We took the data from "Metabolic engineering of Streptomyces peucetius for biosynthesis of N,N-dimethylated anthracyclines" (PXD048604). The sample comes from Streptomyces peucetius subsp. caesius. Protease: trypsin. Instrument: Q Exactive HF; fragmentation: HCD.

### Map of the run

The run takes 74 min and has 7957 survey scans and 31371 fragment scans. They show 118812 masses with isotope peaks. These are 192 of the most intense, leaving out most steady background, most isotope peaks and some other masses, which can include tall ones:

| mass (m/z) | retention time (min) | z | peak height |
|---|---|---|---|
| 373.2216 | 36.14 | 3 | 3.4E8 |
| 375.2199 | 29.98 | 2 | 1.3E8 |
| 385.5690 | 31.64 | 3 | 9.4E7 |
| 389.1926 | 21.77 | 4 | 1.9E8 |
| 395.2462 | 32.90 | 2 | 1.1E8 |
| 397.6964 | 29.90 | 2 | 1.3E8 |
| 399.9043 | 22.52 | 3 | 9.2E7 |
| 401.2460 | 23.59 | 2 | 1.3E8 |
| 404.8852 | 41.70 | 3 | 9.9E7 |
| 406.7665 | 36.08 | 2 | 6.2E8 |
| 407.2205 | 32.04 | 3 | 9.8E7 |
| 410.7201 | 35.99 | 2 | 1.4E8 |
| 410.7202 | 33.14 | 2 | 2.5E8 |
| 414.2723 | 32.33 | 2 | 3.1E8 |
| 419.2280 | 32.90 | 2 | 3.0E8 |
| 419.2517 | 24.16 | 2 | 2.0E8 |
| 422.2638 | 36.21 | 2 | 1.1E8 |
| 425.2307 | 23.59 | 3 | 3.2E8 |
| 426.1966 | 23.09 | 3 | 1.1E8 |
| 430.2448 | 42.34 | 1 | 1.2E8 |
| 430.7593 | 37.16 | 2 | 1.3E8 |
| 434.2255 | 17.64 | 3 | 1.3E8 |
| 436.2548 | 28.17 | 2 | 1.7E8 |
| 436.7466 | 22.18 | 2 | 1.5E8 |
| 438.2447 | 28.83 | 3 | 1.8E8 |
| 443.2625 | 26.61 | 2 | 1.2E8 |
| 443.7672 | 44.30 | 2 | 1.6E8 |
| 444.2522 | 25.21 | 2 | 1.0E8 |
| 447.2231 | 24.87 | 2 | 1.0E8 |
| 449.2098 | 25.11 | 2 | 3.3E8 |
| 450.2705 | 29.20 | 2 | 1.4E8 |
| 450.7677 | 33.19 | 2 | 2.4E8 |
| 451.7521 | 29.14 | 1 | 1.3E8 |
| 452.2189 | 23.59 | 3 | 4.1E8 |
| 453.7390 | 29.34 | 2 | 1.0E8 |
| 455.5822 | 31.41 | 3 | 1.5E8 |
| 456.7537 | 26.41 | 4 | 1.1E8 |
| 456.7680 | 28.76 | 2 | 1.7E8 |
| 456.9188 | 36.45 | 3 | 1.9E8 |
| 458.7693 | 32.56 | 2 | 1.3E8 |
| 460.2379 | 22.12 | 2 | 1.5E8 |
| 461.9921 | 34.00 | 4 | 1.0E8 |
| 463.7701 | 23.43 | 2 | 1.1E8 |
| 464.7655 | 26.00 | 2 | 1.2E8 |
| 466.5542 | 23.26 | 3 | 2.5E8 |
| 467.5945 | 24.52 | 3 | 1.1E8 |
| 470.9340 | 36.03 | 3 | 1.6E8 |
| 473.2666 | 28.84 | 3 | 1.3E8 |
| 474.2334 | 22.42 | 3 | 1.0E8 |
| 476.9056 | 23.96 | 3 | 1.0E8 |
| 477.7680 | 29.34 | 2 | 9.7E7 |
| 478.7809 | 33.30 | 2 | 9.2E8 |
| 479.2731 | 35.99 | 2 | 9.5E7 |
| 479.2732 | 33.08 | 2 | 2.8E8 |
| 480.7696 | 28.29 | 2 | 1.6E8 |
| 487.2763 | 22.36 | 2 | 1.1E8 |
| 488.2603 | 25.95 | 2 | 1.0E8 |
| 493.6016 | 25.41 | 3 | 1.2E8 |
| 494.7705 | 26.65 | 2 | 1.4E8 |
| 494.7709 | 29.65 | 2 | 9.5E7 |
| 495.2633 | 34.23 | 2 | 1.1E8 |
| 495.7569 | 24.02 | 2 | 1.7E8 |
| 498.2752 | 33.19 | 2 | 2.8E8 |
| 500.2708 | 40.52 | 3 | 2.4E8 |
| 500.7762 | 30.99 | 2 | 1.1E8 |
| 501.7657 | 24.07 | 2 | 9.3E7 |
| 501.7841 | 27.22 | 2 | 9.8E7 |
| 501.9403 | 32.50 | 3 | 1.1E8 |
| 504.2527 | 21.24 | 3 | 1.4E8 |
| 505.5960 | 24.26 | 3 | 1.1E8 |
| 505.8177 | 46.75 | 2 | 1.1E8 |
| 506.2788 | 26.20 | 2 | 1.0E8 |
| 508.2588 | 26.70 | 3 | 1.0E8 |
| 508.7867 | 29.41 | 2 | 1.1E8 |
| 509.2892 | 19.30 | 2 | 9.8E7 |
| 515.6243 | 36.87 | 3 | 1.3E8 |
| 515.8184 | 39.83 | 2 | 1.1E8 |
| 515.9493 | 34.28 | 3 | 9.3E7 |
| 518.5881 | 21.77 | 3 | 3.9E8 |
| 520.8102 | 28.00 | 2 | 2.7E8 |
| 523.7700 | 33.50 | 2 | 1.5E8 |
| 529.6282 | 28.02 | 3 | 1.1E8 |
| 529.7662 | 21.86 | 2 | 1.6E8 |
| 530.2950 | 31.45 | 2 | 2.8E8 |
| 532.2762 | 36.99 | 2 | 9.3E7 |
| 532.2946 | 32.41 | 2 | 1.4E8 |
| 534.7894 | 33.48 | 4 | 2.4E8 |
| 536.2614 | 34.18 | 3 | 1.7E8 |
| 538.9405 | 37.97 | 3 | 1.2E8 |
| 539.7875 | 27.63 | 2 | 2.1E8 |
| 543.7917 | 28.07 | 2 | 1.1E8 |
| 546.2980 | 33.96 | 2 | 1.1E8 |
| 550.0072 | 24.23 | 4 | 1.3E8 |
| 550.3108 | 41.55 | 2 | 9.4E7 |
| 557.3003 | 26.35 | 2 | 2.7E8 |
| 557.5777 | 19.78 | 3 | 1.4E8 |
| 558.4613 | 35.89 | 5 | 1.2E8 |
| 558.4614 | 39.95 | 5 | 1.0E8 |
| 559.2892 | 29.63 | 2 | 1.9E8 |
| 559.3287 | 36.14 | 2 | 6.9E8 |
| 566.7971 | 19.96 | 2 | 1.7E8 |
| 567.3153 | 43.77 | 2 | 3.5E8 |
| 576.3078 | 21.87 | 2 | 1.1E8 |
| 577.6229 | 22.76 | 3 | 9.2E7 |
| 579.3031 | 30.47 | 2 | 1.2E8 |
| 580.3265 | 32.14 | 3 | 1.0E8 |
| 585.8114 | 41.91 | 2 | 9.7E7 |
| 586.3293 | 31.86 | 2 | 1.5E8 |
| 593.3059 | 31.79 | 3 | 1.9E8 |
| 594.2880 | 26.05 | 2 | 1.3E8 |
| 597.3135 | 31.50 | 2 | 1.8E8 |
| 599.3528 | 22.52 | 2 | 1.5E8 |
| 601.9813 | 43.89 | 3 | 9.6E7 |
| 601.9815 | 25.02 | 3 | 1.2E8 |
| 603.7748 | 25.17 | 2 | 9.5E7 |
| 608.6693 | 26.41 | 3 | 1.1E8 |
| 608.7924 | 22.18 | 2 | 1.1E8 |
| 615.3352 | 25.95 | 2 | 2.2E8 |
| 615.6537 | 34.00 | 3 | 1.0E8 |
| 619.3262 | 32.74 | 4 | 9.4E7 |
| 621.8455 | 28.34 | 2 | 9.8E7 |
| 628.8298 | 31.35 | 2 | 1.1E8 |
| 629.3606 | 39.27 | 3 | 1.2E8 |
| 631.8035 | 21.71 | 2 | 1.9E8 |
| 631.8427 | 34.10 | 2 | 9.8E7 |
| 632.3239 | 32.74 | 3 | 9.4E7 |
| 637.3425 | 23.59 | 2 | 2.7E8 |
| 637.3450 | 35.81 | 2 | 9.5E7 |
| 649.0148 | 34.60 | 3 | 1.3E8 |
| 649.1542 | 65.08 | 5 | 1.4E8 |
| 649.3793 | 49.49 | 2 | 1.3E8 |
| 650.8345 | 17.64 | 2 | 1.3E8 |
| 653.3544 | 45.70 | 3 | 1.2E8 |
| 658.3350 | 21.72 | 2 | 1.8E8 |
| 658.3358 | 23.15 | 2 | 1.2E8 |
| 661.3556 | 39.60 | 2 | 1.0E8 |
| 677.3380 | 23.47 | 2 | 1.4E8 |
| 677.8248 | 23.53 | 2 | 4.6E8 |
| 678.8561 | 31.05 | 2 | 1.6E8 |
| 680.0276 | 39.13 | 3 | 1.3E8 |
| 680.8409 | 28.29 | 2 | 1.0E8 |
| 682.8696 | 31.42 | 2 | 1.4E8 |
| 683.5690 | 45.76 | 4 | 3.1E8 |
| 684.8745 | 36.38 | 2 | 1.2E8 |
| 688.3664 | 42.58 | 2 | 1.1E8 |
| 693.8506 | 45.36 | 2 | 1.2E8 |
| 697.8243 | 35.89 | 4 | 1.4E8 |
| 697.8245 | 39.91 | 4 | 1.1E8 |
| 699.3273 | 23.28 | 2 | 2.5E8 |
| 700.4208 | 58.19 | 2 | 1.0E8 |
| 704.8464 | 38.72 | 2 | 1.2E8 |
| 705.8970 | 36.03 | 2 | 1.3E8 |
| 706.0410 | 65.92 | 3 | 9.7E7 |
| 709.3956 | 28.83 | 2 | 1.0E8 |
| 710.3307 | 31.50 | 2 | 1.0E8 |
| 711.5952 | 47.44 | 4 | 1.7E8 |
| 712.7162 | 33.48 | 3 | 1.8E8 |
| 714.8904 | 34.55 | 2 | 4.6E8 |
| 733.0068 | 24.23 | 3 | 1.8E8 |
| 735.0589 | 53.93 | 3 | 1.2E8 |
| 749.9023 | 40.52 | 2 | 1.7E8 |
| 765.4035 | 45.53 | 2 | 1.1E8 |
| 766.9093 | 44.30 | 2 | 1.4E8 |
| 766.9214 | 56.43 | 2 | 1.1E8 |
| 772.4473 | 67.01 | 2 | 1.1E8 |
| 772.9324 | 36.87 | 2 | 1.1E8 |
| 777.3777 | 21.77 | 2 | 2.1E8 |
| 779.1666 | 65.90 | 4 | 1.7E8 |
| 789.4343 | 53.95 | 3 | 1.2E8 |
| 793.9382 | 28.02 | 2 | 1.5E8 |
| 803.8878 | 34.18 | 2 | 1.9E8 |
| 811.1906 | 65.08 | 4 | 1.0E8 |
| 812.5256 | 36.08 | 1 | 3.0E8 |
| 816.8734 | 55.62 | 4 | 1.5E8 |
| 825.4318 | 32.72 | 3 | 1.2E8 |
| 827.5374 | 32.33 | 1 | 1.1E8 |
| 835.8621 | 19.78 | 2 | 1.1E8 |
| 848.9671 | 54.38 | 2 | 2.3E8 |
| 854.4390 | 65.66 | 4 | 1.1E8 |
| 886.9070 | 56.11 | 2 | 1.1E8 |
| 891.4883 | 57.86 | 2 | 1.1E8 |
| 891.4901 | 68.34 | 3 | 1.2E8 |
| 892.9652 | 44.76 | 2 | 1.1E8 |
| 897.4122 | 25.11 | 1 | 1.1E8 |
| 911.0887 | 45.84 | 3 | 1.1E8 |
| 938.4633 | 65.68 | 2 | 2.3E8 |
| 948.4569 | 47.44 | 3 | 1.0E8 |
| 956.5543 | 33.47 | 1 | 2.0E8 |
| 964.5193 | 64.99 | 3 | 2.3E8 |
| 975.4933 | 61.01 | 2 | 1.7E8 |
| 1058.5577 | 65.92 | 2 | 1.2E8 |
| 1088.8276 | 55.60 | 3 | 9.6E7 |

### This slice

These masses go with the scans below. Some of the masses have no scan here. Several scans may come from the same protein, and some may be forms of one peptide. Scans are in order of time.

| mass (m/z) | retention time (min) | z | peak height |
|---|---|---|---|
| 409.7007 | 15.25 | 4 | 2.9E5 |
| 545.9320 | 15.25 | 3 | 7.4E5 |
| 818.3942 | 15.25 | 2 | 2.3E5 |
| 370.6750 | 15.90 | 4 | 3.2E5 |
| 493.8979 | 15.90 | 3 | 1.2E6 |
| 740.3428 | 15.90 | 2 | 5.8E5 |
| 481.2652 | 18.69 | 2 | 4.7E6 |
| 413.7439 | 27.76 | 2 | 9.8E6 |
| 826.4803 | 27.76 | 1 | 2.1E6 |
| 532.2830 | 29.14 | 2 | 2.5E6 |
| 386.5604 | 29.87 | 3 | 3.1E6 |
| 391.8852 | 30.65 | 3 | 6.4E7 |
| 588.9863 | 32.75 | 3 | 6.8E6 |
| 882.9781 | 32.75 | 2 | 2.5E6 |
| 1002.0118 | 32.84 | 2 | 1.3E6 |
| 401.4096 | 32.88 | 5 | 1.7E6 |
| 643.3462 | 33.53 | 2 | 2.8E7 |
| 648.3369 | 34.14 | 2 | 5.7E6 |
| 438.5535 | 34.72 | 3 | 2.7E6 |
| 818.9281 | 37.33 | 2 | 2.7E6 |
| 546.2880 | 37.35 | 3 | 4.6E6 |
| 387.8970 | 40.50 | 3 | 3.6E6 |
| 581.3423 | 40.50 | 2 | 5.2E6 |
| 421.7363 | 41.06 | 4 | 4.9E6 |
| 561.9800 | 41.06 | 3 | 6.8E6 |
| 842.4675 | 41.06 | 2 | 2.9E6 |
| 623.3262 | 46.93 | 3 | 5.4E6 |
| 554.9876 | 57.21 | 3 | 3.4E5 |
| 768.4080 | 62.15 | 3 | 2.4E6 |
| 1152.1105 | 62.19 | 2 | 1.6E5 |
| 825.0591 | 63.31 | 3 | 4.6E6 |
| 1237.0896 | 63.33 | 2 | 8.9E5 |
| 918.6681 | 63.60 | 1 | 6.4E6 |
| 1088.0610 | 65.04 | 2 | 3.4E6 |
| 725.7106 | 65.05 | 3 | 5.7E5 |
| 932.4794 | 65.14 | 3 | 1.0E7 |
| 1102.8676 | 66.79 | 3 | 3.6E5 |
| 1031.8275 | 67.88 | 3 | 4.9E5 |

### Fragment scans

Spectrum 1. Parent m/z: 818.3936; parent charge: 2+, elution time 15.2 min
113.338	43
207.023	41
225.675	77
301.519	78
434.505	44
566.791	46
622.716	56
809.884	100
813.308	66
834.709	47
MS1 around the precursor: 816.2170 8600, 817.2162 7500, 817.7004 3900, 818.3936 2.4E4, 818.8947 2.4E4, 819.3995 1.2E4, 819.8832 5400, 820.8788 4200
Fragment matches:
mz,ion
566.791,y_10++
813.308,b_7
809.884,precursor-NH3++
Top candidate: LTC(+57.02)EGHDHANAVRR
Probability correct: 60%
Not ruled out: another sequence or form 40%
Protein: Pyruvate carboxylase (OGH68_01335, A0ABY6HZW2), if the peptide is right

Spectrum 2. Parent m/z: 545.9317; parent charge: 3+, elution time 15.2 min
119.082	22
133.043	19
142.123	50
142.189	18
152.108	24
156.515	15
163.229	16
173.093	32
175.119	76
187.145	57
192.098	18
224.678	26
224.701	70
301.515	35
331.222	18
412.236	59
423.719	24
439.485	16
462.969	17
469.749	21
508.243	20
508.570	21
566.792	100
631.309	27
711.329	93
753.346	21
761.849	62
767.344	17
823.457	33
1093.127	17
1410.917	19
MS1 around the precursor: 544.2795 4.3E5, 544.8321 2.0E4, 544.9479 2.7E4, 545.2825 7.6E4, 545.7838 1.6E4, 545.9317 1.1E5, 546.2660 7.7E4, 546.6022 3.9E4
Fragment matches:
mz,ion
175.119,y_1 +R
331.222,y_2 +R
823.457,y_7
412.236,y_7++
469.749,y_8++ +D
566.792,y_10++ +GH
631.309,y_11++ +E
711.329,y_12++ +C(+57.02)
761.849,y_13++ +T
753.346,y_13-NH3++
187.145,a_2
133.043,imm(C(cam))
Top candidate: LTC(+57.02)EGHDHANAVRR
Probability correct: 99%
Not ruled out: none in contention
Protein: Pyruvate carboxylase (OGH68_01335, A0ABY6HZW2)

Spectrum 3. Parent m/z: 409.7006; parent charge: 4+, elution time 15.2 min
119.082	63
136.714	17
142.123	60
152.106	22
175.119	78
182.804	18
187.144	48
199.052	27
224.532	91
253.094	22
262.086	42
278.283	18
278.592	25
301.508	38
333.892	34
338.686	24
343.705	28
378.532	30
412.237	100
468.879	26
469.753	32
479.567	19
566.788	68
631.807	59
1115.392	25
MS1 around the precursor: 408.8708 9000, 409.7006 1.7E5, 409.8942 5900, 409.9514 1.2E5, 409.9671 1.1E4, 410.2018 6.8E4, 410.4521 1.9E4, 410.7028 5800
The same neutral mass as scan 2, at another charge and at about the same time. Shared peaks include scan 2's y_1, y_7++, y_8++ and y_10++.
Fragment matches:
mz,ion
175.119,y_1 +R
343.705,y_6++
412.237,y_7++ +H
469.753,y_8++ +D
566.788,y_10++ +GH
187.144,a_2
Top candidate: LTC(+57.02)EGHDHANAVRR
Probability correct: 90%
Not ruled out: none in contention
Protein: Pyruvate carboxylase (OGH68_01335, A0ABY6HZW2)

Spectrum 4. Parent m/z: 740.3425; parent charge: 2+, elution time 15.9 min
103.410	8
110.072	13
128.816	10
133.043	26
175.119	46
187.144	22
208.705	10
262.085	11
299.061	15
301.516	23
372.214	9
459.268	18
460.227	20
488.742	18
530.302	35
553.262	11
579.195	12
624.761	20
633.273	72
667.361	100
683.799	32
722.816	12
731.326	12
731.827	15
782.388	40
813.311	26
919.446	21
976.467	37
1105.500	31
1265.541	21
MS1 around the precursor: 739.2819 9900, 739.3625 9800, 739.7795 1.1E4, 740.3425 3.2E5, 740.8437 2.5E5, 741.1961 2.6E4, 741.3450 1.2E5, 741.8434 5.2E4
Compared with scan 2, this peptide measures about 156.10 Da lighter. Recurring here: that scan's y_1. Moved by the same mass, divided by the ion's charge: scan 2's y_7 to 667.361 (y_6 here), y_10++ to 488.742 (y_9++ here), y_11++ to 553.262 (y_10++ here), y_12++ to 633.273 (y_11++ here), y_13++ to 683.799 (y_12++ here).
Fragment matches:
mz,ion
175.119,y_1 +R
459.268,y_4 +NAV
530.302,y_5 +A
667.361,y_6 +H
782.388,y_7 +D
919.446,y_8 +H
460.227,y_8++
976.467,y_9 +G
488.742,y_9++
1105.500,y_10 +E
553.262,y_10++
1265.541,y_11 +C(+57.02)
633.273,y_11++
683.799,y_12++ +T
813.311,b_7
624.761,y_11-NH3++
187.144,a_2
731.326,precursor-H2O++
731.827,precursor-NH3++
262.085,internal TC(+57.02)
110.072,imm(H)
133.043,imm(C(cam))
Top candidate: LTC(+57.02)EGHDHANAVR
Probability correct: 99%
Not ruled out: none in contention
Protein: Pyruvate carboxylase (OGH68_01335, A0ABY6HZW2)

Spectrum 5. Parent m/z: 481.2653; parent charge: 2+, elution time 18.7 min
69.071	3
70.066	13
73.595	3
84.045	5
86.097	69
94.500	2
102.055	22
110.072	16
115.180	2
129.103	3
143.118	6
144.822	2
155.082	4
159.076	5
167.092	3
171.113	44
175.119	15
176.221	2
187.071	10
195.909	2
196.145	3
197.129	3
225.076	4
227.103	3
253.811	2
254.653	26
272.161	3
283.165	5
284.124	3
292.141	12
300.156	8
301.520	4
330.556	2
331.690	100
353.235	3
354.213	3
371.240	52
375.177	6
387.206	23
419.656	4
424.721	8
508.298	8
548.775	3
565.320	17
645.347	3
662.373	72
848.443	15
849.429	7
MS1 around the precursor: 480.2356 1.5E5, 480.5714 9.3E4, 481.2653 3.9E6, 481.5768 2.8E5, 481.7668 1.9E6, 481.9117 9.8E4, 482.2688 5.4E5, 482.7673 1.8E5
Fragment matches:
mz,ion
175.119,y_1 +R
371.240,y_3 +PV
508.298,y_4 +H
254.653,y_4++
565.320,y_5 +G
283.165,y_5++
662.373,y_6 +P
331.690,y_6++
848.443,y_8 +GE
424.721,y_8++
171.113,b_2 +IG
300.156,b_3 +E
354.213,y_3-NH3
645.347,y_6-NH3
387.206,y_7-H2O++
143.118,a_2
272.161,a_3
155.082,internal PG
159.076,internal GE-CO
187.071,internal GE
197.129,internal PV
227.103,internal EP
284.124,internal GEP
292.141,internal PGH
70.066,imm(P)
84.045,imm(E-H2O)
86.097,imm(L/I)
102.055,imm(E)
110.072,imm(H)
Top candidate: IGEPGHPVR
Probability correct: 99%
Not ruled out: none in contention
Protein: Pyruvate carboxylase (OGH68_01335, A0ABY6HZW2)

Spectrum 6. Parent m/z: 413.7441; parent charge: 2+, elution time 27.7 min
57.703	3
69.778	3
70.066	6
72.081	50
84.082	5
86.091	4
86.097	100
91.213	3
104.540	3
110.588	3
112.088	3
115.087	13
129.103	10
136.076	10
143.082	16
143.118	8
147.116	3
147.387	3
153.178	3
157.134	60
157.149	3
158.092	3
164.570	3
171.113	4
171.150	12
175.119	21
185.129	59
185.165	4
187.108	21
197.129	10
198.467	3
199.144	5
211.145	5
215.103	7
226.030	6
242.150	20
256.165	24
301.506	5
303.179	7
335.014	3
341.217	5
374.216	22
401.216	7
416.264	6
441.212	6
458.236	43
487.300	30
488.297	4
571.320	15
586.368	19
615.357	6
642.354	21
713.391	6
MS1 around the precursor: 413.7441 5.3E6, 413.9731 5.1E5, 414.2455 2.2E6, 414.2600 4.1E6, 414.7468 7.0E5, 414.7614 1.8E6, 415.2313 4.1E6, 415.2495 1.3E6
Fragment matches:
mz,ion
175.119,y_1 +R
401.216,y_3 +PE
458.236,y_4 +G
571.320,y_5 +L
642.354,y_6 +A
713.391,y_7 +A
185.129,b_2 +LA
256.165,b_3 +A
158.092,y_1-NH3
441.212,y_4-NH3
157.134,a_2
115.087,internal AA-CO
143.082,internal AA
143.118,internal LG-CO
171.113,internal LG
242.150,internal ALG
70.066,imm(P)
86.097,imm(L/I)
112.088,imm(R-NH3)
Top candidate: LAALGPER
Probability correct: 99%
Not ruled out: none in contention
Protein: Pyruvate carboxylase (OGH68_01335, A0ABY6HZW2)

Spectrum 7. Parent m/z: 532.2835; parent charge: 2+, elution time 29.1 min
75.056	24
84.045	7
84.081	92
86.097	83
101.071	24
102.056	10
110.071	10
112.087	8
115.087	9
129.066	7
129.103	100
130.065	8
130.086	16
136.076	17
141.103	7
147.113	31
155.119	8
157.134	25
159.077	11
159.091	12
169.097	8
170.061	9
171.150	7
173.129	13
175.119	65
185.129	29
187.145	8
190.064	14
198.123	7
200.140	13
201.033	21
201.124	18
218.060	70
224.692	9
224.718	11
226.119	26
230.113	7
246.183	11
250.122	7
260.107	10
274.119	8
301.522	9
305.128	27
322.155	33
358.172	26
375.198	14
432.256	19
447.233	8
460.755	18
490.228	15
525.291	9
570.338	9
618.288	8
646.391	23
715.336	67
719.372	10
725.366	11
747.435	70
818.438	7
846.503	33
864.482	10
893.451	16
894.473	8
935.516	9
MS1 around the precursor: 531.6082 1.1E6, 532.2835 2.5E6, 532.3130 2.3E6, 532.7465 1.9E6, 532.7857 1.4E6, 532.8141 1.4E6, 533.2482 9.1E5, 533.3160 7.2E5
Fragment matches:
mz,ion
175.119,y_1 +R
432.256,y_4 +GTV
646.391,y_6 +IT
747.435,y_7 +T
846.503,y_8 +V
218.060,b_2 +GC(+57.02)
190.064,a_2
86.097,imm(L/I)
112.087,imm(R-NH3)
Top candidate: GC(+57.02)VTITGTVR
Probability correct: 99%
Not ruled out: none in contention
Likely interfering peptide: KATEFAAVVK, 2+, precursor 532.31. Ions: y_1 147.113, b_2 200.140, y_2 246.183, b_7 719.372, b_8 818.438, y_8 864.482, y_9 935.516

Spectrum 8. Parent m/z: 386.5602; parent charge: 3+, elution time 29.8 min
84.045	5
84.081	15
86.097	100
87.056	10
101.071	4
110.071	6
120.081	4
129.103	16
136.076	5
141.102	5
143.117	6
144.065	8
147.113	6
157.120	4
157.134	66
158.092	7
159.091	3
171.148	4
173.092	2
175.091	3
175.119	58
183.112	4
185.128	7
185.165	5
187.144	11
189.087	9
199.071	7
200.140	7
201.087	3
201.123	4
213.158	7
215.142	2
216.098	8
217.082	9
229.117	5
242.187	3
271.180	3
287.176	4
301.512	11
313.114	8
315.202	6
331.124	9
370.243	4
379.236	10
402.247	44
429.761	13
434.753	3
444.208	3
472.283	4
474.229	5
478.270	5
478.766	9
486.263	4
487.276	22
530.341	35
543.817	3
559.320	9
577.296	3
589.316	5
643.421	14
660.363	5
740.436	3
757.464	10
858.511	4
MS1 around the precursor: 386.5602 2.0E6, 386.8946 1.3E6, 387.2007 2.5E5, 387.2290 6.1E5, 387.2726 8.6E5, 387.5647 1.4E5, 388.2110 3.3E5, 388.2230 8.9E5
Fragment matches:
mz,ion
175.119,y_1 +R
402.247,y_4 +GGL
530.341,y_5 +K
643.421,y_6 +L
757.464,y_7 +N
379.236,y_7++
858.511,y_8 +T
429.761,y_8++
487.276,y_9++ +D
543.817,y_10++ +L
185.128,b_2 +AL
158.092,y_1-NH3
271.180,y_2-NH3
740.436,y_7-NH3
478.270,y_9-H2O++
478.766,y_9-NH3++
157.134,a_2
189.087,internal DT-CO
199.071,internal DT-H2O
201.123,internal LD-CO
216.098,internal TN
217.082,internal DT
229.117,internal LD
242.187,internal LK
313.114,internal DTN-H2O
331.124,internal DTN
444.208,internal LDTN
84.081,imm(K-NH3)
86.097,imm(L/I)
87.056,imm(N)
Top candidate: ALDTNLKGGLR
Probability correct: 99%
Not ruled out: none in contention

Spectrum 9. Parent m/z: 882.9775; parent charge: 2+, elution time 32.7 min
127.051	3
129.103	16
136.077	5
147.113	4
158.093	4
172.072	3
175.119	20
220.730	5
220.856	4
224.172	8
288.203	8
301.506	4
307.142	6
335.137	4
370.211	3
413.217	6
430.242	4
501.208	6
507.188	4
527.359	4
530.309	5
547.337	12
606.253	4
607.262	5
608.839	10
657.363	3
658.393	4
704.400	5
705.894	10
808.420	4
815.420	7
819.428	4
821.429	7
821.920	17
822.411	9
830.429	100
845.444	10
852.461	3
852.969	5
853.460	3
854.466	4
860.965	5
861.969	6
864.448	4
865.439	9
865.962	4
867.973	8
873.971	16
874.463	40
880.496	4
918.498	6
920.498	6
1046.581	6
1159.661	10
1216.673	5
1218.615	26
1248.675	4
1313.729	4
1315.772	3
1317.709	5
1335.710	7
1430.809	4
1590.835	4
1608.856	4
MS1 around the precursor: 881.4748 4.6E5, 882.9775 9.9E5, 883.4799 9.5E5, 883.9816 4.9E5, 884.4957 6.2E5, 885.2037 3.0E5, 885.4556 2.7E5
Fragment matches:
mz,ion
175.119,y_1 +R
430.242,y_4 +PTG
845.444,y_9
1218.615,y_12 +PFE
547.337,b_4
920.498,b_7 +PFE
1248.675,b_11
1335.710,b_12 +S
1590.835,b_15 +PTG
158.093,y_1-NH3
413.217,y_4-NH3
530.309,b_4-NH3
1317.709,b_12-H2O
873.971,precursor-H2O++
874.463,precursor-NH3++
136.077,imm(Y)
Top candidate: KVYRPFESGLASPTGR
Probability correct: 90%
Not ruled out: none in contention
Protein: Pyruvate carboxylase (OGH68_01335, A0ABY6HZW2)

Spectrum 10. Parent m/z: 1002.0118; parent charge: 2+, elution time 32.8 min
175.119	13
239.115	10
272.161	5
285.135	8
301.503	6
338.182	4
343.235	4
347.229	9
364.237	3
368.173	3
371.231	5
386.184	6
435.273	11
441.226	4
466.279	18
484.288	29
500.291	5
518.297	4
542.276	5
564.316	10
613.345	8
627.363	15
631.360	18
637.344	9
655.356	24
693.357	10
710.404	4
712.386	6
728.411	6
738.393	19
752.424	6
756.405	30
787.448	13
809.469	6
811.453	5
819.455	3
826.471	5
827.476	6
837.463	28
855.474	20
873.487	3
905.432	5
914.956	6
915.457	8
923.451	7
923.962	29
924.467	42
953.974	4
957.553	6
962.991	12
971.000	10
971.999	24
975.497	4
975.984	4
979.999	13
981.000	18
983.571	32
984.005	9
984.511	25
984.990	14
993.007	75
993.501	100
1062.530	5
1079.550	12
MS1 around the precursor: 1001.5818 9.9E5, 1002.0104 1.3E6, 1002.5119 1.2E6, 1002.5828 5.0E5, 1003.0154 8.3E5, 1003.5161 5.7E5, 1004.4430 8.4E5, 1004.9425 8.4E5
Fragment matches:
mz,ion
175.119,y_1 +R
435.273,y_3 +FL
564.316,y_4 +E
693.357,y_5 +E
923.451,y_7 +TE
1079.550,y_8 +R
364.237,b_3 +LLH
752.424,b_6 +TMR
924.467,b_8 +GD
914.956,b_15++
905.432,y_7-H2O
1062.530,y_8-NH3
993.007,precursor-H2O++
993.501,precursor-NH3++
915.457,b_15++ isotope
Top candidate: LLHTMRGDRTEEEFLR
Probability correct: 99%
Not ruled out: none in contention

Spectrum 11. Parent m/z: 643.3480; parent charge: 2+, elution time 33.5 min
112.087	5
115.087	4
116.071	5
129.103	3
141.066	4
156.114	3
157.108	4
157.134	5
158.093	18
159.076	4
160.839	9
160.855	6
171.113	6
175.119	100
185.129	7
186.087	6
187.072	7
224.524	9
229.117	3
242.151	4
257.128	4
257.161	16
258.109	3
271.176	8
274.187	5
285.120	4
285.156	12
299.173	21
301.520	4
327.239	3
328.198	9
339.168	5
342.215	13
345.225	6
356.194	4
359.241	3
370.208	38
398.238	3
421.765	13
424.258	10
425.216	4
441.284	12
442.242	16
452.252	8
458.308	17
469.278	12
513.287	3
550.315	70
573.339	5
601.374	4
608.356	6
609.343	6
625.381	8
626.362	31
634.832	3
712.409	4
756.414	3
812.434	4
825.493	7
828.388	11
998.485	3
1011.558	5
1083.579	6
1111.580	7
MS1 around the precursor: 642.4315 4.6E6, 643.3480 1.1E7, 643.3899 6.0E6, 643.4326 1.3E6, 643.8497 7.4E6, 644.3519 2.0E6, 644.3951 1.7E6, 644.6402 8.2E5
Fragment matches:
mz,ion
175.119,y_1 +R
359.241,y_3 +AL
458.308,y_4 +V
573.339,y_5 +D
421.765,y_7++ +LR
550.315,y_10++ +AGE
187.072,b_2 +AD
258.109,b_3 +A
828.388,b_8
998.485,b_10 +VA
1111.580,b_11 +L
157.108,y_1-H2O
158.093,y_1-NH3
271.176,y_2-NH3
342.215,y_3-NH3
441.284,y_4-NH3
712.409,y_6-NH3
825.493,y_7-NH3
1011.558,y_9-NH3
159.076,a_2
1083.579,a_11
634.832,precursor-NH3++
157.134,internal AL-CO
171.113,internal VA
185.129,internal AL
442.242,internal RDVA
112.087,imm(R-NH3)
Top candidate: ADAGELRDVALR
Probability correct: 99%
Not ruled out: none in contention

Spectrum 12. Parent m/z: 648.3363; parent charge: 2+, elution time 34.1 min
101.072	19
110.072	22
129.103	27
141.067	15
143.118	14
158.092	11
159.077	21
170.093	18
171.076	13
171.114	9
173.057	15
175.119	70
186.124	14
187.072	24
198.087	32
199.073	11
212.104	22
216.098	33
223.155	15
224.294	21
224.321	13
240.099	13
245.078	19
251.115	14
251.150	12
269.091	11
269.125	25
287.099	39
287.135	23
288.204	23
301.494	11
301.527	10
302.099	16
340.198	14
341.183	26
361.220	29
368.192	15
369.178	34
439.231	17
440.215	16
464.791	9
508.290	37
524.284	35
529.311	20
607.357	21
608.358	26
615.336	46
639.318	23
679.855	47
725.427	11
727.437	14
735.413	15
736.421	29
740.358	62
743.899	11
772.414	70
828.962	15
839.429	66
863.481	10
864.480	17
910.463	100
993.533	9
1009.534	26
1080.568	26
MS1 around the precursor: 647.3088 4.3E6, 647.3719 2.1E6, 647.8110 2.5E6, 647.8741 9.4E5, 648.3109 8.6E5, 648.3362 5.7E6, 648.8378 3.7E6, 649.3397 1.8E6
Fragment matches:
mz,ion
175.119,y_1 +R
524.284,y_4 +TTF
740.358,y_6 +TD
839.429,y_7 +V
910.463,y_8 +A
1009.534,y_9 +V
1080.568,y_10 +A
216.098,b_2 +QS
287.135,b_3 +A
158.092,y_1-NH3
198.087,b_2-H2O
199.073,b_2-NH3
269.125,b_3-H2O
368.192,b_4-H2O
369.178,b_4-NH3
439.231,b_5-H2O
440.215,b_5-NH3
101.072,a_1
141.067,internal SA-H2O
143.118,internal AV-CO
159.077,internal SA
171.114,internal AV
Top candidate: QSAVAVTDTTFR
Probability correct: 99%
Not ruled out: none in contention
Protein: Pyruvate carboxylase (OGH68_01335, A0ABY6HZW2)

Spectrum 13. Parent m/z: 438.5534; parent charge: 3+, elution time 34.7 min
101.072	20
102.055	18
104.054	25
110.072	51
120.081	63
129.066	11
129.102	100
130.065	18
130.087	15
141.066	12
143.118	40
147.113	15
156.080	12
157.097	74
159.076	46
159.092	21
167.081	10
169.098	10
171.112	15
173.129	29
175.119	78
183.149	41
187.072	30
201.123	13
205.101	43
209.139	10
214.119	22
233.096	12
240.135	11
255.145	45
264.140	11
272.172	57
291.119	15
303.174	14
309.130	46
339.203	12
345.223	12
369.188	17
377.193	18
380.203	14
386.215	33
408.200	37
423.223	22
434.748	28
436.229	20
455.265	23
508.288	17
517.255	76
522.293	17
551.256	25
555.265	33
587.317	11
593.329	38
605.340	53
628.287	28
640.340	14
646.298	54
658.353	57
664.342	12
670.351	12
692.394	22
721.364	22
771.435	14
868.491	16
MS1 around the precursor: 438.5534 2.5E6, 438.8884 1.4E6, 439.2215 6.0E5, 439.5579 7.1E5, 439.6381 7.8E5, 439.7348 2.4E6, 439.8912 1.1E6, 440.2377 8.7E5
Fragment matches:
mz,ion
175.119,y_1 +R
272.172,y_2 +P
386.215,y_3 +N
517.255,y_4 +M
646.298,y_5 +E
309.130,b_3 +GNH
408.200,b_4 +V
555.265,b_5 +F
255.145,y_2-NH3
369.188,y_3-NH3
628.287,y_5-H2O
291.119,b_3-H2O
380.203,a_4
102.055,imm(E)
104.054,imm(M)
110.072,imm(H)
120.081,imm(F)
Top candidate: GNHVFIEMNPR
Probability correct: 99%
Not ruled out: none in contention
Protein: Pyruvate carboxylase (OGH68_01335, A0ABY6HZW2)

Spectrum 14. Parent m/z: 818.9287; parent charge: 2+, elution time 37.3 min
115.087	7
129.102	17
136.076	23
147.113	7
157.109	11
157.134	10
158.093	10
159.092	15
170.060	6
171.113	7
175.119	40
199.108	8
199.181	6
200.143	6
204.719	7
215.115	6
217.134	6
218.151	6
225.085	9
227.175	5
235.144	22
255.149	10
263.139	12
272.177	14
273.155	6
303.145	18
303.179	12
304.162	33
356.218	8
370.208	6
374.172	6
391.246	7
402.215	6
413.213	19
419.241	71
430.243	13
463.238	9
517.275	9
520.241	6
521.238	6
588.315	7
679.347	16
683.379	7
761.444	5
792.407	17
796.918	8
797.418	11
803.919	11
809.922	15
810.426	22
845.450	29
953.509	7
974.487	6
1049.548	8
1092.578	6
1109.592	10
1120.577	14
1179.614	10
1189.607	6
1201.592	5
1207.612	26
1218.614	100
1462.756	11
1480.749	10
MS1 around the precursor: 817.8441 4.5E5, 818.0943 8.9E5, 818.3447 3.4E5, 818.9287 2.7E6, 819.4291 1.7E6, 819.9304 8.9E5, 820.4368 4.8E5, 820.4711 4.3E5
Against scan 9, this peptide measures about 128.10 Da lighter. The peaks in common include scan 9's y_1, y_4, y_9 and y_12. Moved by the same mass: scan 9's b_4 to 419.241 (b_3 here), b_7 to 792.407 (b_6 here), b_11 to 1120.577 (b_10 here), b_12 to 1207.612 (b_11 here).
Fragment matches:
mz,ion
175.119,y_1 +R
430.243,y_4 +PTG
517.275,y_5 +S
588.315,y_6 +A
845.450,y_9 +SGL
974.487,y_10 +E
1218.614,y_12 +PF
263.139,b_2 +VY
419.241,b_3 +R
792.407,b_6 +PFE
1049.548,b_9 +SGL
1120.577,b_10 +A
1207.612,b_11 +S
157.109,y_1-H2O
158.093,y_1-NH3
215.115,y_2-NH3
413.213,y_4-NH3
683.379,y_7-H2O
1201.592,y_12-NH3
679.347,y_13-NH3++
402.215,b_3-NH3
1189.607,b_11-H2O
235.144,a_2
391.246,a_3
1179.614,a_11
809.922,precursor-H2O++
171.113,internal GL
199.108,internal PT
374.172,internal PFE
136.076,imm(Y)
810.426,precursor-H2O++ isotope
Top candidate: VYRPFESGLASPTGR
Probability correct: 99%
Not ruled out: none in contention
Protein: Pyruvate carboxylase (OGH68_01335, A0ABY6HZW2)

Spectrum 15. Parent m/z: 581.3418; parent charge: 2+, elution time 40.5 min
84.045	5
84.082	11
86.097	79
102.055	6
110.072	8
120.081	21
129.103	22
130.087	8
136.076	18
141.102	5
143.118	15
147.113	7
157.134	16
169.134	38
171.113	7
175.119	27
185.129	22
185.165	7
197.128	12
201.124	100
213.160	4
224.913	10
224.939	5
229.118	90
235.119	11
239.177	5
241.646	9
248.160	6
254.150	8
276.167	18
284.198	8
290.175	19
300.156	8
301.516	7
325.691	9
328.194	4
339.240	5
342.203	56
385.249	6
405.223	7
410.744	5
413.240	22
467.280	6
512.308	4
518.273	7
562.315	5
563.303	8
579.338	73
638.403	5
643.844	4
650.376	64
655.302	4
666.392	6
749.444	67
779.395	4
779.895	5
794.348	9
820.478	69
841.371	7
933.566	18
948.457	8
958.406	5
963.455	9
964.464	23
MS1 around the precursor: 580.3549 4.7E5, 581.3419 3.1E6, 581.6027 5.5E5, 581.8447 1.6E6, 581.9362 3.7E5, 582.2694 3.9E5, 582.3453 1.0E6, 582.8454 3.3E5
Fragment matches:
mz,ion
175.119,y_1 +R
579.338,y_5
290.175,y_5++
650.376,y_6 +A
325.691,y_6++
749.444,y_7 +V
820.478,y_8 +A
410.744,y_8++
933.566,y_9 +L
229.118,b_2 +DL
342.203,b_3 +L
413.240,b_4 +A
512.308,b_5 +V
562.315,y_5-NH3
201.124,a_2
143.118,internal AV-CO
157.134,internal LA-CO
171.113,internal AV
185.129,internal LA
235.119,internal PH
284.198,internal LAV
405.223,internal VAPH
86.097,imm(L/I)
110.072,imm(H)
Top candidate: DLLAVAPHVAR
Probability correct: 99%
Not ruled out: none in contention
Protein: Pyruvate carboxylase (OGH68_01335, A0ABY6HZW2)

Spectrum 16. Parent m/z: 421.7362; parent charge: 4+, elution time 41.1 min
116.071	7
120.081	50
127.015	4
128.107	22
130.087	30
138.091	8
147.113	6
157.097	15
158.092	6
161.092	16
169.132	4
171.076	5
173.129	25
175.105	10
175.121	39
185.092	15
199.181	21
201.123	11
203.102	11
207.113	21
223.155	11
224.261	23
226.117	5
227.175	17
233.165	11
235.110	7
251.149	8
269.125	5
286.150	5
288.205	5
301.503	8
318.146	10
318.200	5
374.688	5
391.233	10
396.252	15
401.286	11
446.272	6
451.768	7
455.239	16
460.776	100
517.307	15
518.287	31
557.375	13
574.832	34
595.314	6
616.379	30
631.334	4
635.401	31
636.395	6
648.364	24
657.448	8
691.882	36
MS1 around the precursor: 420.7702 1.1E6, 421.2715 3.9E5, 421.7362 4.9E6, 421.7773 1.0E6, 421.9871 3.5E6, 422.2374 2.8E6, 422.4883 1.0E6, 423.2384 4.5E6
Fragment matches:
mz,ion
175.121,y_1 +R
288.205,y_2 +L
401.286,y_3 +L
635.401,y_5 +PH
318.200,y_5++
396.252,y_6++ +R
460.776,y_7++ +E
518.287,y_8++ +D
574.832,y_9++ +I
648.364,y_10++ +F
691.882,y_11++ +S
201.123,b_2 +VT
158.092,y_1-NH3
451.768,y_7-H2O++
631.334,b_6-H2O
173.129,a_2
185.092,internal TT-H2O
199.181,internal LL-CO
203.102,internal TT
207.113,internal SF-CO
223.155,internal HL-CO
227.175,internal LL
235.110,internal SF
251.149,internal HL
286.150,internal ER
120.081,imm(F)
Top candidate: VTTSFIDERPHLLR
Probability correct: 99%
Not ruled out: none in contention
Protein: Pyruvate carboxylase (OGH68_01335, A0ABY6HZW2)

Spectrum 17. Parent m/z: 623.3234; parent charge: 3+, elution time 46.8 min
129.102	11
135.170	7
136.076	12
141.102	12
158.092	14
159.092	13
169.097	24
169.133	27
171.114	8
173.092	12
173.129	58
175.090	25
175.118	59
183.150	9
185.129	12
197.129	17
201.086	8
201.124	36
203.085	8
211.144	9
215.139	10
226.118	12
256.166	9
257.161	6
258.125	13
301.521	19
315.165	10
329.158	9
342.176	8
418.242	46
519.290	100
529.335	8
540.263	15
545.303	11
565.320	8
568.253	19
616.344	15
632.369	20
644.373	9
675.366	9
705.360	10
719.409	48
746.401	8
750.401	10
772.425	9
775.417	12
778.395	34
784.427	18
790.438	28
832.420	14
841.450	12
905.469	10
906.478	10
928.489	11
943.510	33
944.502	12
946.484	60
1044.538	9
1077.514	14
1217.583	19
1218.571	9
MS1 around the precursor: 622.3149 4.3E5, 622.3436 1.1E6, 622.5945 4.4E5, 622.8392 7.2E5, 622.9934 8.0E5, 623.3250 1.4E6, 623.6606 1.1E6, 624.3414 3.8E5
Fragment matches:
mz,ion
175.118,y_1 +R
545.303,y_5
616.344,y_6 +A
784.427,y_8 +PA
841.450,y_9 +G
928.489,y_10 +S
342.176,b_4
158.092,y_1-NH3
Top candidate: AAQALADLADSGPAAEAVAR
Probability correct: 90%
Not ruled out: none in contention
Likely interfering peptide: AMVEHPIPAMASITGSVR, 3+, precursor 622.99. Ions: b_2 203.085, y_4 418.242, y_5 519.290, b_5 568.253, y_6 632.369, b_7 778.395, y_8 790.438, b_9 946.484, b_10 1077.514

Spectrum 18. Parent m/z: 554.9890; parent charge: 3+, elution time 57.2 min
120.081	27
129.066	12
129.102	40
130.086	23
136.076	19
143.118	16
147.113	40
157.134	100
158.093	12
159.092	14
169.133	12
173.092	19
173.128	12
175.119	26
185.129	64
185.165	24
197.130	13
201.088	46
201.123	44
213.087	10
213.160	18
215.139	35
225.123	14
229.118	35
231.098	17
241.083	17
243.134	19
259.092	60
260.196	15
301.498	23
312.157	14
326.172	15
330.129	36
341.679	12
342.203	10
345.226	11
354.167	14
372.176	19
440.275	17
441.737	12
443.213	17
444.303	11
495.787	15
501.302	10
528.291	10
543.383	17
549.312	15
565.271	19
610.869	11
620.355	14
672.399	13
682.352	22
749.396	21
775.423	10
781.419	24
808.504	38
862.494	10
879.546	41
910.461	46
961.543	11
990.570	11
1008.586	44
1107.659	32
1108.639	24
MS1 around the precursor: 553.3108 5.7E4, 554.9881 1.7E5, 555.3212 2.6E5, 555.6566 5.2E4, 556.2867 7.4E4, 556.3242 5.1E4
Fragment matches:
mz,ion
147.113,y_1 +K
260.196,y_2 +I
543.383,y_5 +VLA
808.504,y_8 +GAH
879.546,y_9 +A
440.275,y_9++
1008.586,y_10 +E
1107.659,y_11 +V
610.869,y_12++ +I
775.423,y_15++ +AEE
185.129,b_2 +LA
443.213,b_4 +EE
129.102,y_1-H2O
130.086,y_1-NH3
990.570,y_10-H2O
495.787,y_10-H2O++
157.134,a_2
549.312,precursor-NH3+++
330.129,internal AEE
342.203,internal EIV
354.167,internal EEI-H2O
372.176,internal EEI
Top candidate: LAEEIVEAGAHVLAIK
Probability correct: 99%
Not ruled out: none in contention
Protein: Pyruvate carboxylase (OGH68_01335, A0ABY6HZW2)

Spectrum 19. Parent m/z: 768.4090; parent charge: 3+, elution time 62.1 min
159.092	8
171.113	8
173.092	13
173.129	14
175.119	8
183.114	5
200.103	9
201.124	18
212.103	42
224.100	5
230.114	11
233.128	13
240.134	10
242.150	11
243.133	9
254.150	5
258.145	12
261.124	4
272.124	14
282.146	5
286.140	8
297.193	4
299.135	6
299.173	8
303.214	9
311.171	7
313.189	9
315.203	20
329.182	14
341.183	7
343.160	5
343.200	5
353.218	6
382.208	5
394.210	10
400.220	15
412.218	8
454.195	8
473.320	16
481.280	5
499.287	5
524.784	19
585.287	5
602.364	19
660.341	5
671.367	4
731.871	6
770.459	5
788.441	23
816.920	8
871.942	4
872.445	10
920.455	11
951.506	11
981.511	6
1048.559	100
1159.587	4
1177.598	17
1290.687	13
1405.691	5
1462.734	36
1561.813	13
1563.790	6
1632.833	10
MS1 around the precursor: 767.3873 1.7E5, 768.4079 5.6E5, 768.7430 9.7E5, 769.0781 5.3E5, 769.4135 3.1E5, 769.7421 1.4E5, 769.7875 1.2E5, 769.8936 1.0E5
Fragment matches:
mz,ion
303.214,y_2 +RK
473.320,y_4 +AV
602.364,y_5 +E
788.441,y_6 +W
951.506,y_7 +Y
1048.559,y_8 +P
524.784,y_8++
1177.598,y_9 +E
1290.687,y_10 +L
1462.734,y_12 +GD
731.871,y_12++
1561.813,y_13 +V
1632.833,y_14 +A
816.920,y_14++
173.092,b_2 +AT
230.114,b_3 +G
343.200,b_4 +L
671.367,b_7 +SLQ
1159.587,y_9-H2O
871.942,y_15-H2O++
872.445,y_15-NH3++
212.103,b_3-H2O
412.218,b_5-H2O
315.203,a_4
171.113,internal GL
173.129,internal LS-CO
183.114,internal LS-H2O
200.103,internal QA
201.124,internal LS
233.128,internal PY-CO
240.134,internal GLS-H2O
242.150,internal LQ
243.133,internal LE
258.145,internal GLS
261.124,internal PY
272.124,internal VGD
286.140,internal GDL
299.173,internal QAV
311.171,internal SLQ-H2O
313.189,internal LQA
329.182,internal SLQ
343.160,internal AVGD
400.220,internal SLQA
159.092,imm(W)
Top candidate: ATGLSLQAVGDLEPYWEAVRK
Probability correct: 99%
Not ruled out: none in contention
Protein: Pyruvate carboxylase (OGH68_01335, A0ABY6HZW2)

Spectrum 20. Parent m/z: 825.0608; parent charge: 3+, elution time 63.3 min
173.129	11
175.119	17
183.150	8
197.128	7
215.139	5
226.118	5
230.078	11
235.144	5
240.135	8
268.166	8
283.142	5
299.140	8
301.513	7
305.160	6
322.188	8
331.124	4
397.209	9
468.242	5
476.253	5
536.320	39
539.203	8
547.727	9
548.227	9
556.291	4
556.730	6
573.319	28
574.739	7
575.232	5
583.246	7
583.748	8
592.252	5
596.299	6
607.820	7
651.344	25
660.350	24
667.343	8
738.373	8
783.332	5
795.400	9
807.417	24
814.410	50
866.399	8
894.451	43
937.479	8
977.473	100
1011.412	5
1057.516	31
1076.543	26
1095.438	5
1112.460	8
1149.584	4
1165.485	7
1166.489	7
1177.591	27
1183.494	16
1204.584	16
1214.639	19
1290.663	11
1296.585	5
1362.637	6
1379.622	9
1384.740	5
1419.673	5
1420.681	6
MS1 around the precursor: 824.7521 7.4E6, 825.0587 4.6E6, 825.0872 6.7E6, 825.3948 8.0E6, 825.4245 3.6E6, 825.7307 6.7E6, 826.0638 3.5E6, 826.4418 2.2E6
Fragment matches:
mz,ion
175.119,y_1 +R
322.188,y_2 +F
536.320,y_4 +TI
651.344,y_5 +D
814.410,y_6 +Y
977.473,y_7 +Y
1076.543,y_8 +V
1177.591,y_9 +T
1290.663,y_10 +L
230.078,b_2 +DN
331.124,b_3 +T
783.332,b_7
1011.412,b_9 +NN
1112.460,b_10 +T
556.730,b_10++
1183.494,b_11 +A
592.252,b_11++
1296.585,b_12 +L
305.160,y_2-NH3
1095.438,b_10-NH3
547.727,b_10-H2O++
548.227,b_10-NH3++
1165.485,b_11-H2O
583.246,b_11-H2O++
1379.622,b_13-H2O
197.128,internal LT-H2O
215.139,internal LT
583.748,b_11-H2O++ isotope
1166.489,b_11-H2O isotope
Top candidate: DNTDSLHNNTALTVYYDTIFR
Probability correct: 99%
Not ruled out: none in contention

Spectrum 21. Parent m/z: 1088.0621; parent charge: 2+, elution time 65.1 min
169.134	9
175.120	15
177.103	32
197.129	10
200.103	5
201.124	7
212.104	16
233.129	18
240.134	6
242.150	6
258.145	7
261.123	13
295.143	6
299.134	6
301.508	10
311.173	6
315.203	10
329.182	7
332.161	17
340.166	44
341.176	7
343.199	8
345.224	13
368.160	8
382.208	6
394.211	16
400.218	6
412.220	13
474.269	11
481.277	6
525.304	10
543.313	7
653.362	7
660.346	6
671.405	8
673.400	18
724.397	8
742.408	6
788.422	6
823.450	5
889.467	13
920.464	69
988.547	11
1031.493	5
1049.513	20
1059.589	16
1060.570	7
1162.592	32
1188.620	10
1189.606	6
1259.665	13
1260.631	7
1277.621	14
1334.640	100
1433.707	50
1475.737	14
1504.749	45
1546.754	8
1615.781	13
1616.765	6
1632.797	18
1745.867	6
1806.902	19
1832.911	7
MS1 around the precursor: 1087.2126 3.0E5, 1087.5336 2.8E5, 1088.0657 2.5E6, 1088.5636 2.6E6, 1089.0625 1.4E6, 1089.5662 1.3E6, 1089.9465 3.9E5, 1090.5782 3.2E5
Relative to scan 19, this peptide measures about 128.10 Da lighter. The peaks in common include that scan's b_4. Shifted by that mass: scan 19's y_2 to 175.120 (y_1 here), y_4 to 345.224 (y_3 here), y_5 to 474.269 (y_4 here), y_6 to 660.346 (y_5 here), y_8 to 920.464 (y_7 here).
Fragment matches:
mz,ion
175.120,y_1 +R
345.224,y_3 +AV
474.269,y_4 +E
660.346,y_5 +W
920.464,y_7 +PY
1049.513,y_8 +E
1162.592,y_9 +L
1277.621,y_10 +D
1334.640,y_11 +G
1433.707,y_12 +V
1504.749,y_13 +A
1632.797,y_14 +Q
1745.867,y_15 +L
1832.911,y_16 +S
343.199,b_4
543.313,b_6 +SL
742.408,b_8 +QA
1031.493,y_8-H2O
1615.781,y_14-NH3
212.104,b_3-H2O
412.220,b_5-H2O
525.304,b_6-H2O
653.362,b_7-H2O
724.397,b_8-H2O
315.203,a_4
200.103,internal QA
201.124,internal LS
233.129,internal PY-CO
240.134,internal GLS-H2O
242.150,internal LQ
258.145,internal GLS
261.123,internal PY
311.173,internal SLQ-H2O
329.182,internal SLQ
400.218,internal SLQA
Top candidate: ATGLSLQAVGDLEPYWEAVR
Probability correct: 99%
Not ruled out: none in contention
Protein: Pyruvate carboxylase (OGH68_01335, A0ABY6HZW2)

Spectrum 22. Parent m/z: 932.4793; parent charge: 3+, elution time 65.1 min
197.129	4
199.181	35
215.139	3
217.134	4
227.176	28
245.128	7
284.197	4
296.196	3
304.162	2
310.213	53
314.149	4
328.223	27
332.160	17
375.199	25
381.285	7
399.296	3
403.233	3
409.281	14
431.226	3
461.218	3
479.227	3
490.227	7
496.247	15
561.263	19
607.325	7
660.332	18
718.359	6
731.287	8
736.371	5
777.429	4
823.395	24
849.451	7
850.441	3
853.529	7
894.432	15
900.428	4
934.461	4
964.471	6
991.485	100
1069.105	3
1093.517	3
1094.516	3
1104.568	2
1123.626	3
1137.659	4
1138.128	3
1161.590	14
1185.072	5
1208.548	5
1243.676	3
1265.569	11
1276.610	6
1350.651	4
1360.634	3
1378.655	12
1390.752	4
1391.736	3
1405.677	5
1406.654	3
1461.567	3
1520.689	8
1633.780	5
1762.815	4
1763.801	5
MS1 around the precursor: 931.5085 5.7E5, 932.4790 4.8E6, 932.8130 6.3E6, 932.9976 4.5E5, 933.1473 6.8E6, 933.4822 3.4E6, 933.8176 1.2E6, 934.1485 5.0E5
Fragment matches:
mz,ion
375.199,y_3 +GE(+14.02)R
490.227,y_4 +D
561.263,y_5 +A
660.332,y_6 +V
823.395,y_7 +Y
894.432,y_8 +A
991.485,y_9 +P
496.247,y_9++
1104.568,y_10 +L
1161.590,y_11 +G
1276.610,y_12 +D
1520.689,y_14 +DE
1633.780,y_15 +I
1762.815,y_16 +E
1185.072,y_21++
227.176,b_2 +LI
328.223,b_3 +T
1390.752,b_12
310.213,b_3-H2O
409.281,b_4-H2O
199.181,a_2
197.129,internal VP
215.139,internal IT
217.134,internal PF-CO
245.128,internal PF
314.149,internal PFS-H2O
332.160,internal PFS
431.226,internal VPFS
479.227,internal PFSF
607.325,internal PFSFK
736.371,internal PFSFKE
Top candidate: LITVPFSFKEIDEDGLPAYVADGE(+14.02)R
Probability correct: 60%
Not ruled out: LITVPFSFKEIDEDGLPAYVAD(+14.02)GER 15%; another sequence or form 25%
Same sequence; the site is what is uncertain.

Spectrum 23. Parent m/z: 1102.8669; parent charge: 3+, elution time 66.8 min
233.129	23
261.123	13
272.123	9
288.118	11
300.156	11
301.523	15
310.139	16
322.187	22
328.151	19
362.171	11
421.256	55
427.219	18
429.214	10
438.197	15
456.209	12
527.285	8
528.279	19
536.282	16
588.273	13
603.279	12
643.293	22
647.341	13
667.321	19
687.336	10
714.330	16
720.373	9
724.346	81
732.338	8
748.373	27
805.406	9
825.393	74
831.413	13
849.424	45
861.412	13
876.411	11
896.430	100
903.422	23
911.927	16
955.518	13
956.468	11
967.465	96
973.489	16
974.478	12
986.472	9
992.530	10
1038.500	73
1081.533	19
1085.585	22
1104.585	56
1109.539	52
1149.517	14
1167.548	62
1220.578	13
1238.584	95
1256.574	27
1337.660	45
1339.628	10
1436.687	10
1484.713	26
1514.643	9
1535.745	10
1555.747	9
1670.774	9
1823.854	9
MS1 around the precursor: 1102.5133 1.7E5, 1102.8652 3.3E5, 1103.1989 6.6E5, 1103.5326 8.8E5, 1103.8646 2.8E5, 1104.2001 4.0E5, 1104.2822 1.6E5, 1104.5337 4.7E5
Fragment matches:
mz,ion
322.187,y_2 +FR
421.256,y_3 +V
536.282,y_4 +D
667.321,y_5 +M
724.346,y_6 +G
825.393,y_7 +T
896.430,y_8 +A
967.465,y_9 +A
1038.500,y_10 +A
1167.548,y_11 +E
1238.584,y_12 +A
1337.660,y_13 +V
1484.713,y_14 +F
1555.747,y_15 +A
1670.774,y_16 +D
429.214,b_4
528.279,b_5 +V
748.373,b_7 +GY
849.424,b_8 +T
1109.539,b_10 +PY
1436.687,b_13 +PTE
1535.745,b_14 +V
876.411,b_16++ +TD
911.927,b_17++ +A
1149.517,y_11-H2O
1220.578,y_12-H2O
831.413,b_8-H2O
903.422,b_17-NH3++
720.373,a_7
233.129,internal PY-CO
261.123,internal PY
272.123,internal AEA
288.118,internal TDA
300.156,internal VAE
310.139,internal PTE-H2O
328.151,internal PTE
362.171,internal YTP
427.219,internal PTEV
643.293,internal PTEVTD
687.336,internal PYPTEV
Top candidate: GRNTVGYTPYPTEVTDAFVAEAAATGMDVFR
Probability correct: 99%
Not ruled out: none in contention
Protein: Pyruvate carboxylase (OGH68_01335, A0ABY6HZW2)

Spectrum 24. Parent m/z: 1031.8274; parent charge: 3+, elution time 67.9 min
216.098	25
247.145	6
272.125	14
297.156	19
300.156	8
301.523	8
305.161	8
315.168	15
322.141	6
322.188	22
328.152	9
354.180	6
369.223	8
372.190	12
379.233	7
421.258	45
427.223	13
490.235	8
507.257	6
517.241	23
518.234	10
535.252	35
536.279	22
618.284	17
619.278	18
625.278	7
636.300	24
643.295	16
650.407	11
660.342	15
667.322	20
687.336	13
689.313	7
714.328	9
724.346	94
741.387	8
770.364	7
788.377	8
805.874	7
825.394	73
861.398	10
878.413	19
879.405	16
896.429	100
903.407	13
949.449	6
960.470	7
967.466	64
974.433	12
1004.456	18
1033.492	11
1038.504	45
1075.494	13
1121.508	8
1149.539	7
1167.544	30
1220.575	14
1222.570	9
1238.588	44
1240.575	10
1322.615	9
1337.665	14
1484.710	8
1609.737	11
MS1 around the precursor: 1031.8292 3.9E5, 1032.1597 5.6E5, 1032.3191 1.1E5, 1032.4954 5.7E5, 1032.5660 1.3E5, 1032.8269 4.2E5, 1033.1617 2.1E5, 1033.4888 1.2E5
Relative to scan 23, the neutral mass is about 213.12 Da lighter. The peaks in common include scan 23's y_6, y_7, y_9, y_10, y_11, y_12, y_13 and y_14. Shifted by that mass: that scan's b_4 to 216.098 (b_2 here), b_5 to 315.168 (b_3 here), b_7 to 535.252 (b_5 here), b_8 to 636.300 (b_6 here), b_10 to 896.429 (b_8 here).
Fragment matches:
mz,ion
322.188,y_2 +FR
421.258,y_3 +V
536.279,y_4 +D
667.322,y_5 +M
724.346,y_6 +G
825.394,y_7 +T
967.466,y_9 +AA
1038.504,y_10 +A
1167.544,y_11 +E
1238.588,y_12 +A
1337.665,y_13 +V
1484.710,y_14 +F
216.098,b_2 +NT
315.168,b_3 +V
372.190,b_4 +G
535.252,b_5 +Y
636.300,b_6 +T
896.429,b_8 +PY
1322.615,b_12
1609.737,b_15 +TDA
305.161,y_2-NH3
949.449,y_9-H2O
1149.539,y_11-H2O
1220.575,y_12-H2O
297.156,b_3-H2O
354.180,b_4-H2O
517.241,b_5-H2O
518.234,b_5-NH3
618.284,b_6-H2O
619.278,b_6-NH3
878.413,b_8-H2O
879.405,b_8-NH3
507.257,a_5
247.145,internal FV
272.125,internal AEA
300.156,internal VAE
322.141,internal GYT
328.152,internal PTE
427.223,internal PTEV
643.295,internal PTEVTD
687.336,internal PYPTEV
Top candidate: NTVGYTPYPTEVTDAFVAEAAATGMDVFR
Probability correct: 99%
Not ruled out: none in contention
Protein: Pyruvate carboxylase (OGH68_01335, A0ABY6HZW2)

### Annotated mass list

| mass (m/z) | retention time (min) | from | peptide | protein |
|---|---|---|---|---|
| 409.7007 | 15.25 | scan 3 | LTC(+57.02)EGHDHANAVRR | Pyruvate carboxylase (A0ABY6HZW2) |
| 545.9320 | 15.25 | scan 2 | LTC(+57.02)EGHDHANAVRR | Pyruvate carboxylase (A0ABY6HZW2) |
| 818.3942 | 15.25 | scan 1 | LTC(+57.02)EGHDHANAVRR (uncertain) | Pyruvate carboxylase (A0ABY6HZW2), if the peptide is right |
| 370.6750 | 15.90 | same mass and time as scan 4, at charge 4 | LTC(+57.02)EGHDHANAVR | Pyruvate carboxylase (A0ABY6HZW2) |
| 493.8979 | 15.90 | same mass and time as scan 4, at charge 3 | LTC(+57.02)EGHDHANAVR | Pyruvate carboxylase (A0ABY6HZW2) |
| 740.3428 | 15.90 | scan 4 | LTC(+57.02)EGHDHANAVR | Pyruvate carboxylase (A0ABY6HZW2) |
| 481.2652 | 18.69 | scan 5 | IGEPGHPVR | Pyruvate carboxylase (A0ABY6HZW2) |
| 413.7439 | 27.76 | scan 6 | LAALGPER | Pyruvate carboxylase (A0ABY6HZW2) |
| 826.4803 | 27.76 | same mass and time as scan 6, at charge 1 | LAALGPER | Pyruvate carboxylase (A0ABY6HZW2) |
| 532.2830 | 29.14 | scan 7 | GC(+57.02)VTITGTVR | - |
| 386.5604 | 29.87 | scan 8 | ALDTNLKGGLR | - |
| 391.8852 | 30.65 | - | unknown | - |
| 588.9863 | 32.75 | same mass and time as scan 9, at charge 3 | KVYRPFESGLASPTGR | Pyruvate carboxylase (A0ABY6HZW2) |
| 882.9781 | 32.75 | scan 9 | KVYRPFESGLASPTGR | Pyruvate carboxylase (A0ABY6HZW2) |
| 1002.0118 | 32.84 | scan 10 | LLHTMRGDRTEEEFLR | - |
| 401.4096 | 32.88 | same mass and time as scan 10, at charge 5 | LLHTMRGDRTEEEFLR | - |
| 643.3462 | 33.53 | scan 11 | ADAGELRDVALR | - |
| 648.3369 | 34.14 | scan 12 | QSAVAVTDTTFR | Pyruvate carboxylase (A0ABY6HZW2) |
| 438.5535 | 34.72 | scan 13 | GNHVFIEMNPR | Pyruvate carboxylase (A0ABY6HZW2) |
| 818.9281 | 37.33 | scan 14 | VYRPFESGLASPTGR | Pyruvate carboxylase (A0ABY6HZW2) |
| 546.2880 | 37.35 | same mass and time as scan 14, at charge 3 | VYRPFESGLASPTGR | Pyruvate carboxylase (A0ABY6HZW2) |
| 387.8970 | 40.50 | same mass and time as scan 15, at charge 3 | DLLAVAPHVAR | Pyruvate carboxylase (A0ABY6HZW2) |
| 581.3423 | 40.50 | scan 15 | DLLAVAPHVAR | Pyruvate carboxylase (A0ABY6HZW2) |
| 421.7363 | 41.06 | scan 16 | VTTSFIDERPHLLR | Pyruvate carboxylase (A0ABY6HZW2) |
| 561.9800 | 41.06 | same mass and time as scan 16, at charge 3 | VTTSFIDERPHLLR | Pyruvate carboxylase (A0ABY6HZW2) |
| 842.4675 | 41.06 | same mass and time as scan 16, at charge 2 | VTTSFIDERPHLLR | Pyruvate carboxylase (A0ABY6HZW2) |
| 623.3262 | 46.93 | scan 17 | AAQALADLADSGPAAEAVAR | - |
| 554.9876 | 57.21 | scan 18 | LAEEIVEAGAHVLAIK | Pyruvate carboxylase (A0ABY6HZW2) |
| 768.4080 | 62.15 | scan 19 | ATGLSLQAVGDLEPYWEAVRK | Pyruvate carboxylase (A0ABY6HZW2) |
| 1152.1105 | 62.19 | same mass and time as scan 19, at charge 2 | ATGLSLQAVGDLEPYWEAVRK | Pyruvate carboxylase (A0ABY6HZW2) |
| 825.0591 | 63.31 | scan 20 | DNTDSLHNNTALTVYYDTIFR | - |
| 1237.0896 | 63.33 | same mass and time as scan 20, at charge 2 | DNTDSLHNNTALTVYYDTIFR | - |
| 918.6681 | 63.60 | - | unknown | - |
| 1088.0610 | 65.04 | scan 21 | ATGLSLQAVGDLEPYWEAVR | Pyruvate carboxylase (A0ABY6HZW2) |
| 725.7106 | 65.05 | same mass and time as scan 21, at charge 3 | ATGLSLQAVGDLEPYWEAVR | Pyruvate carboxylase (A0ABY6HZW2) |
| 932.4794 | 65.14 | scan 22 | LITVPFSFKEIDEDGLPAYVADGE(+14.02)R (uncertain) | - |
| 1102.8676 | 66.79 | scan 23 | GRNTVGYTPYPTEVTDAFVAEAAATGMDVFR | Pyruvate carboxylase (A0ABY6HZW2) |
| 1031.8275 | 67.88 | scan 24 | NTVGYTPYPTEVTDAFVAEAAATGMDVFR | Pyruvate carboxylase (A0ABY6HZW2) |

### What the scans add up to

- Scans 2, 3, 4, 5, 6, 9, 12, 13, 14, 15, 16, 18, 19, 21, 23 and 24: 15 peptides of Pyruvate carboxylase (OGH68_01335, A0ABY6HZW2). These scans cover residues 51-59, 282-292, 393-406, 440-453, 507-514, 522-533, 548-558, 607-637, 689-704 and 785-820 of its 1126 residues. Scan 1 may belong here too.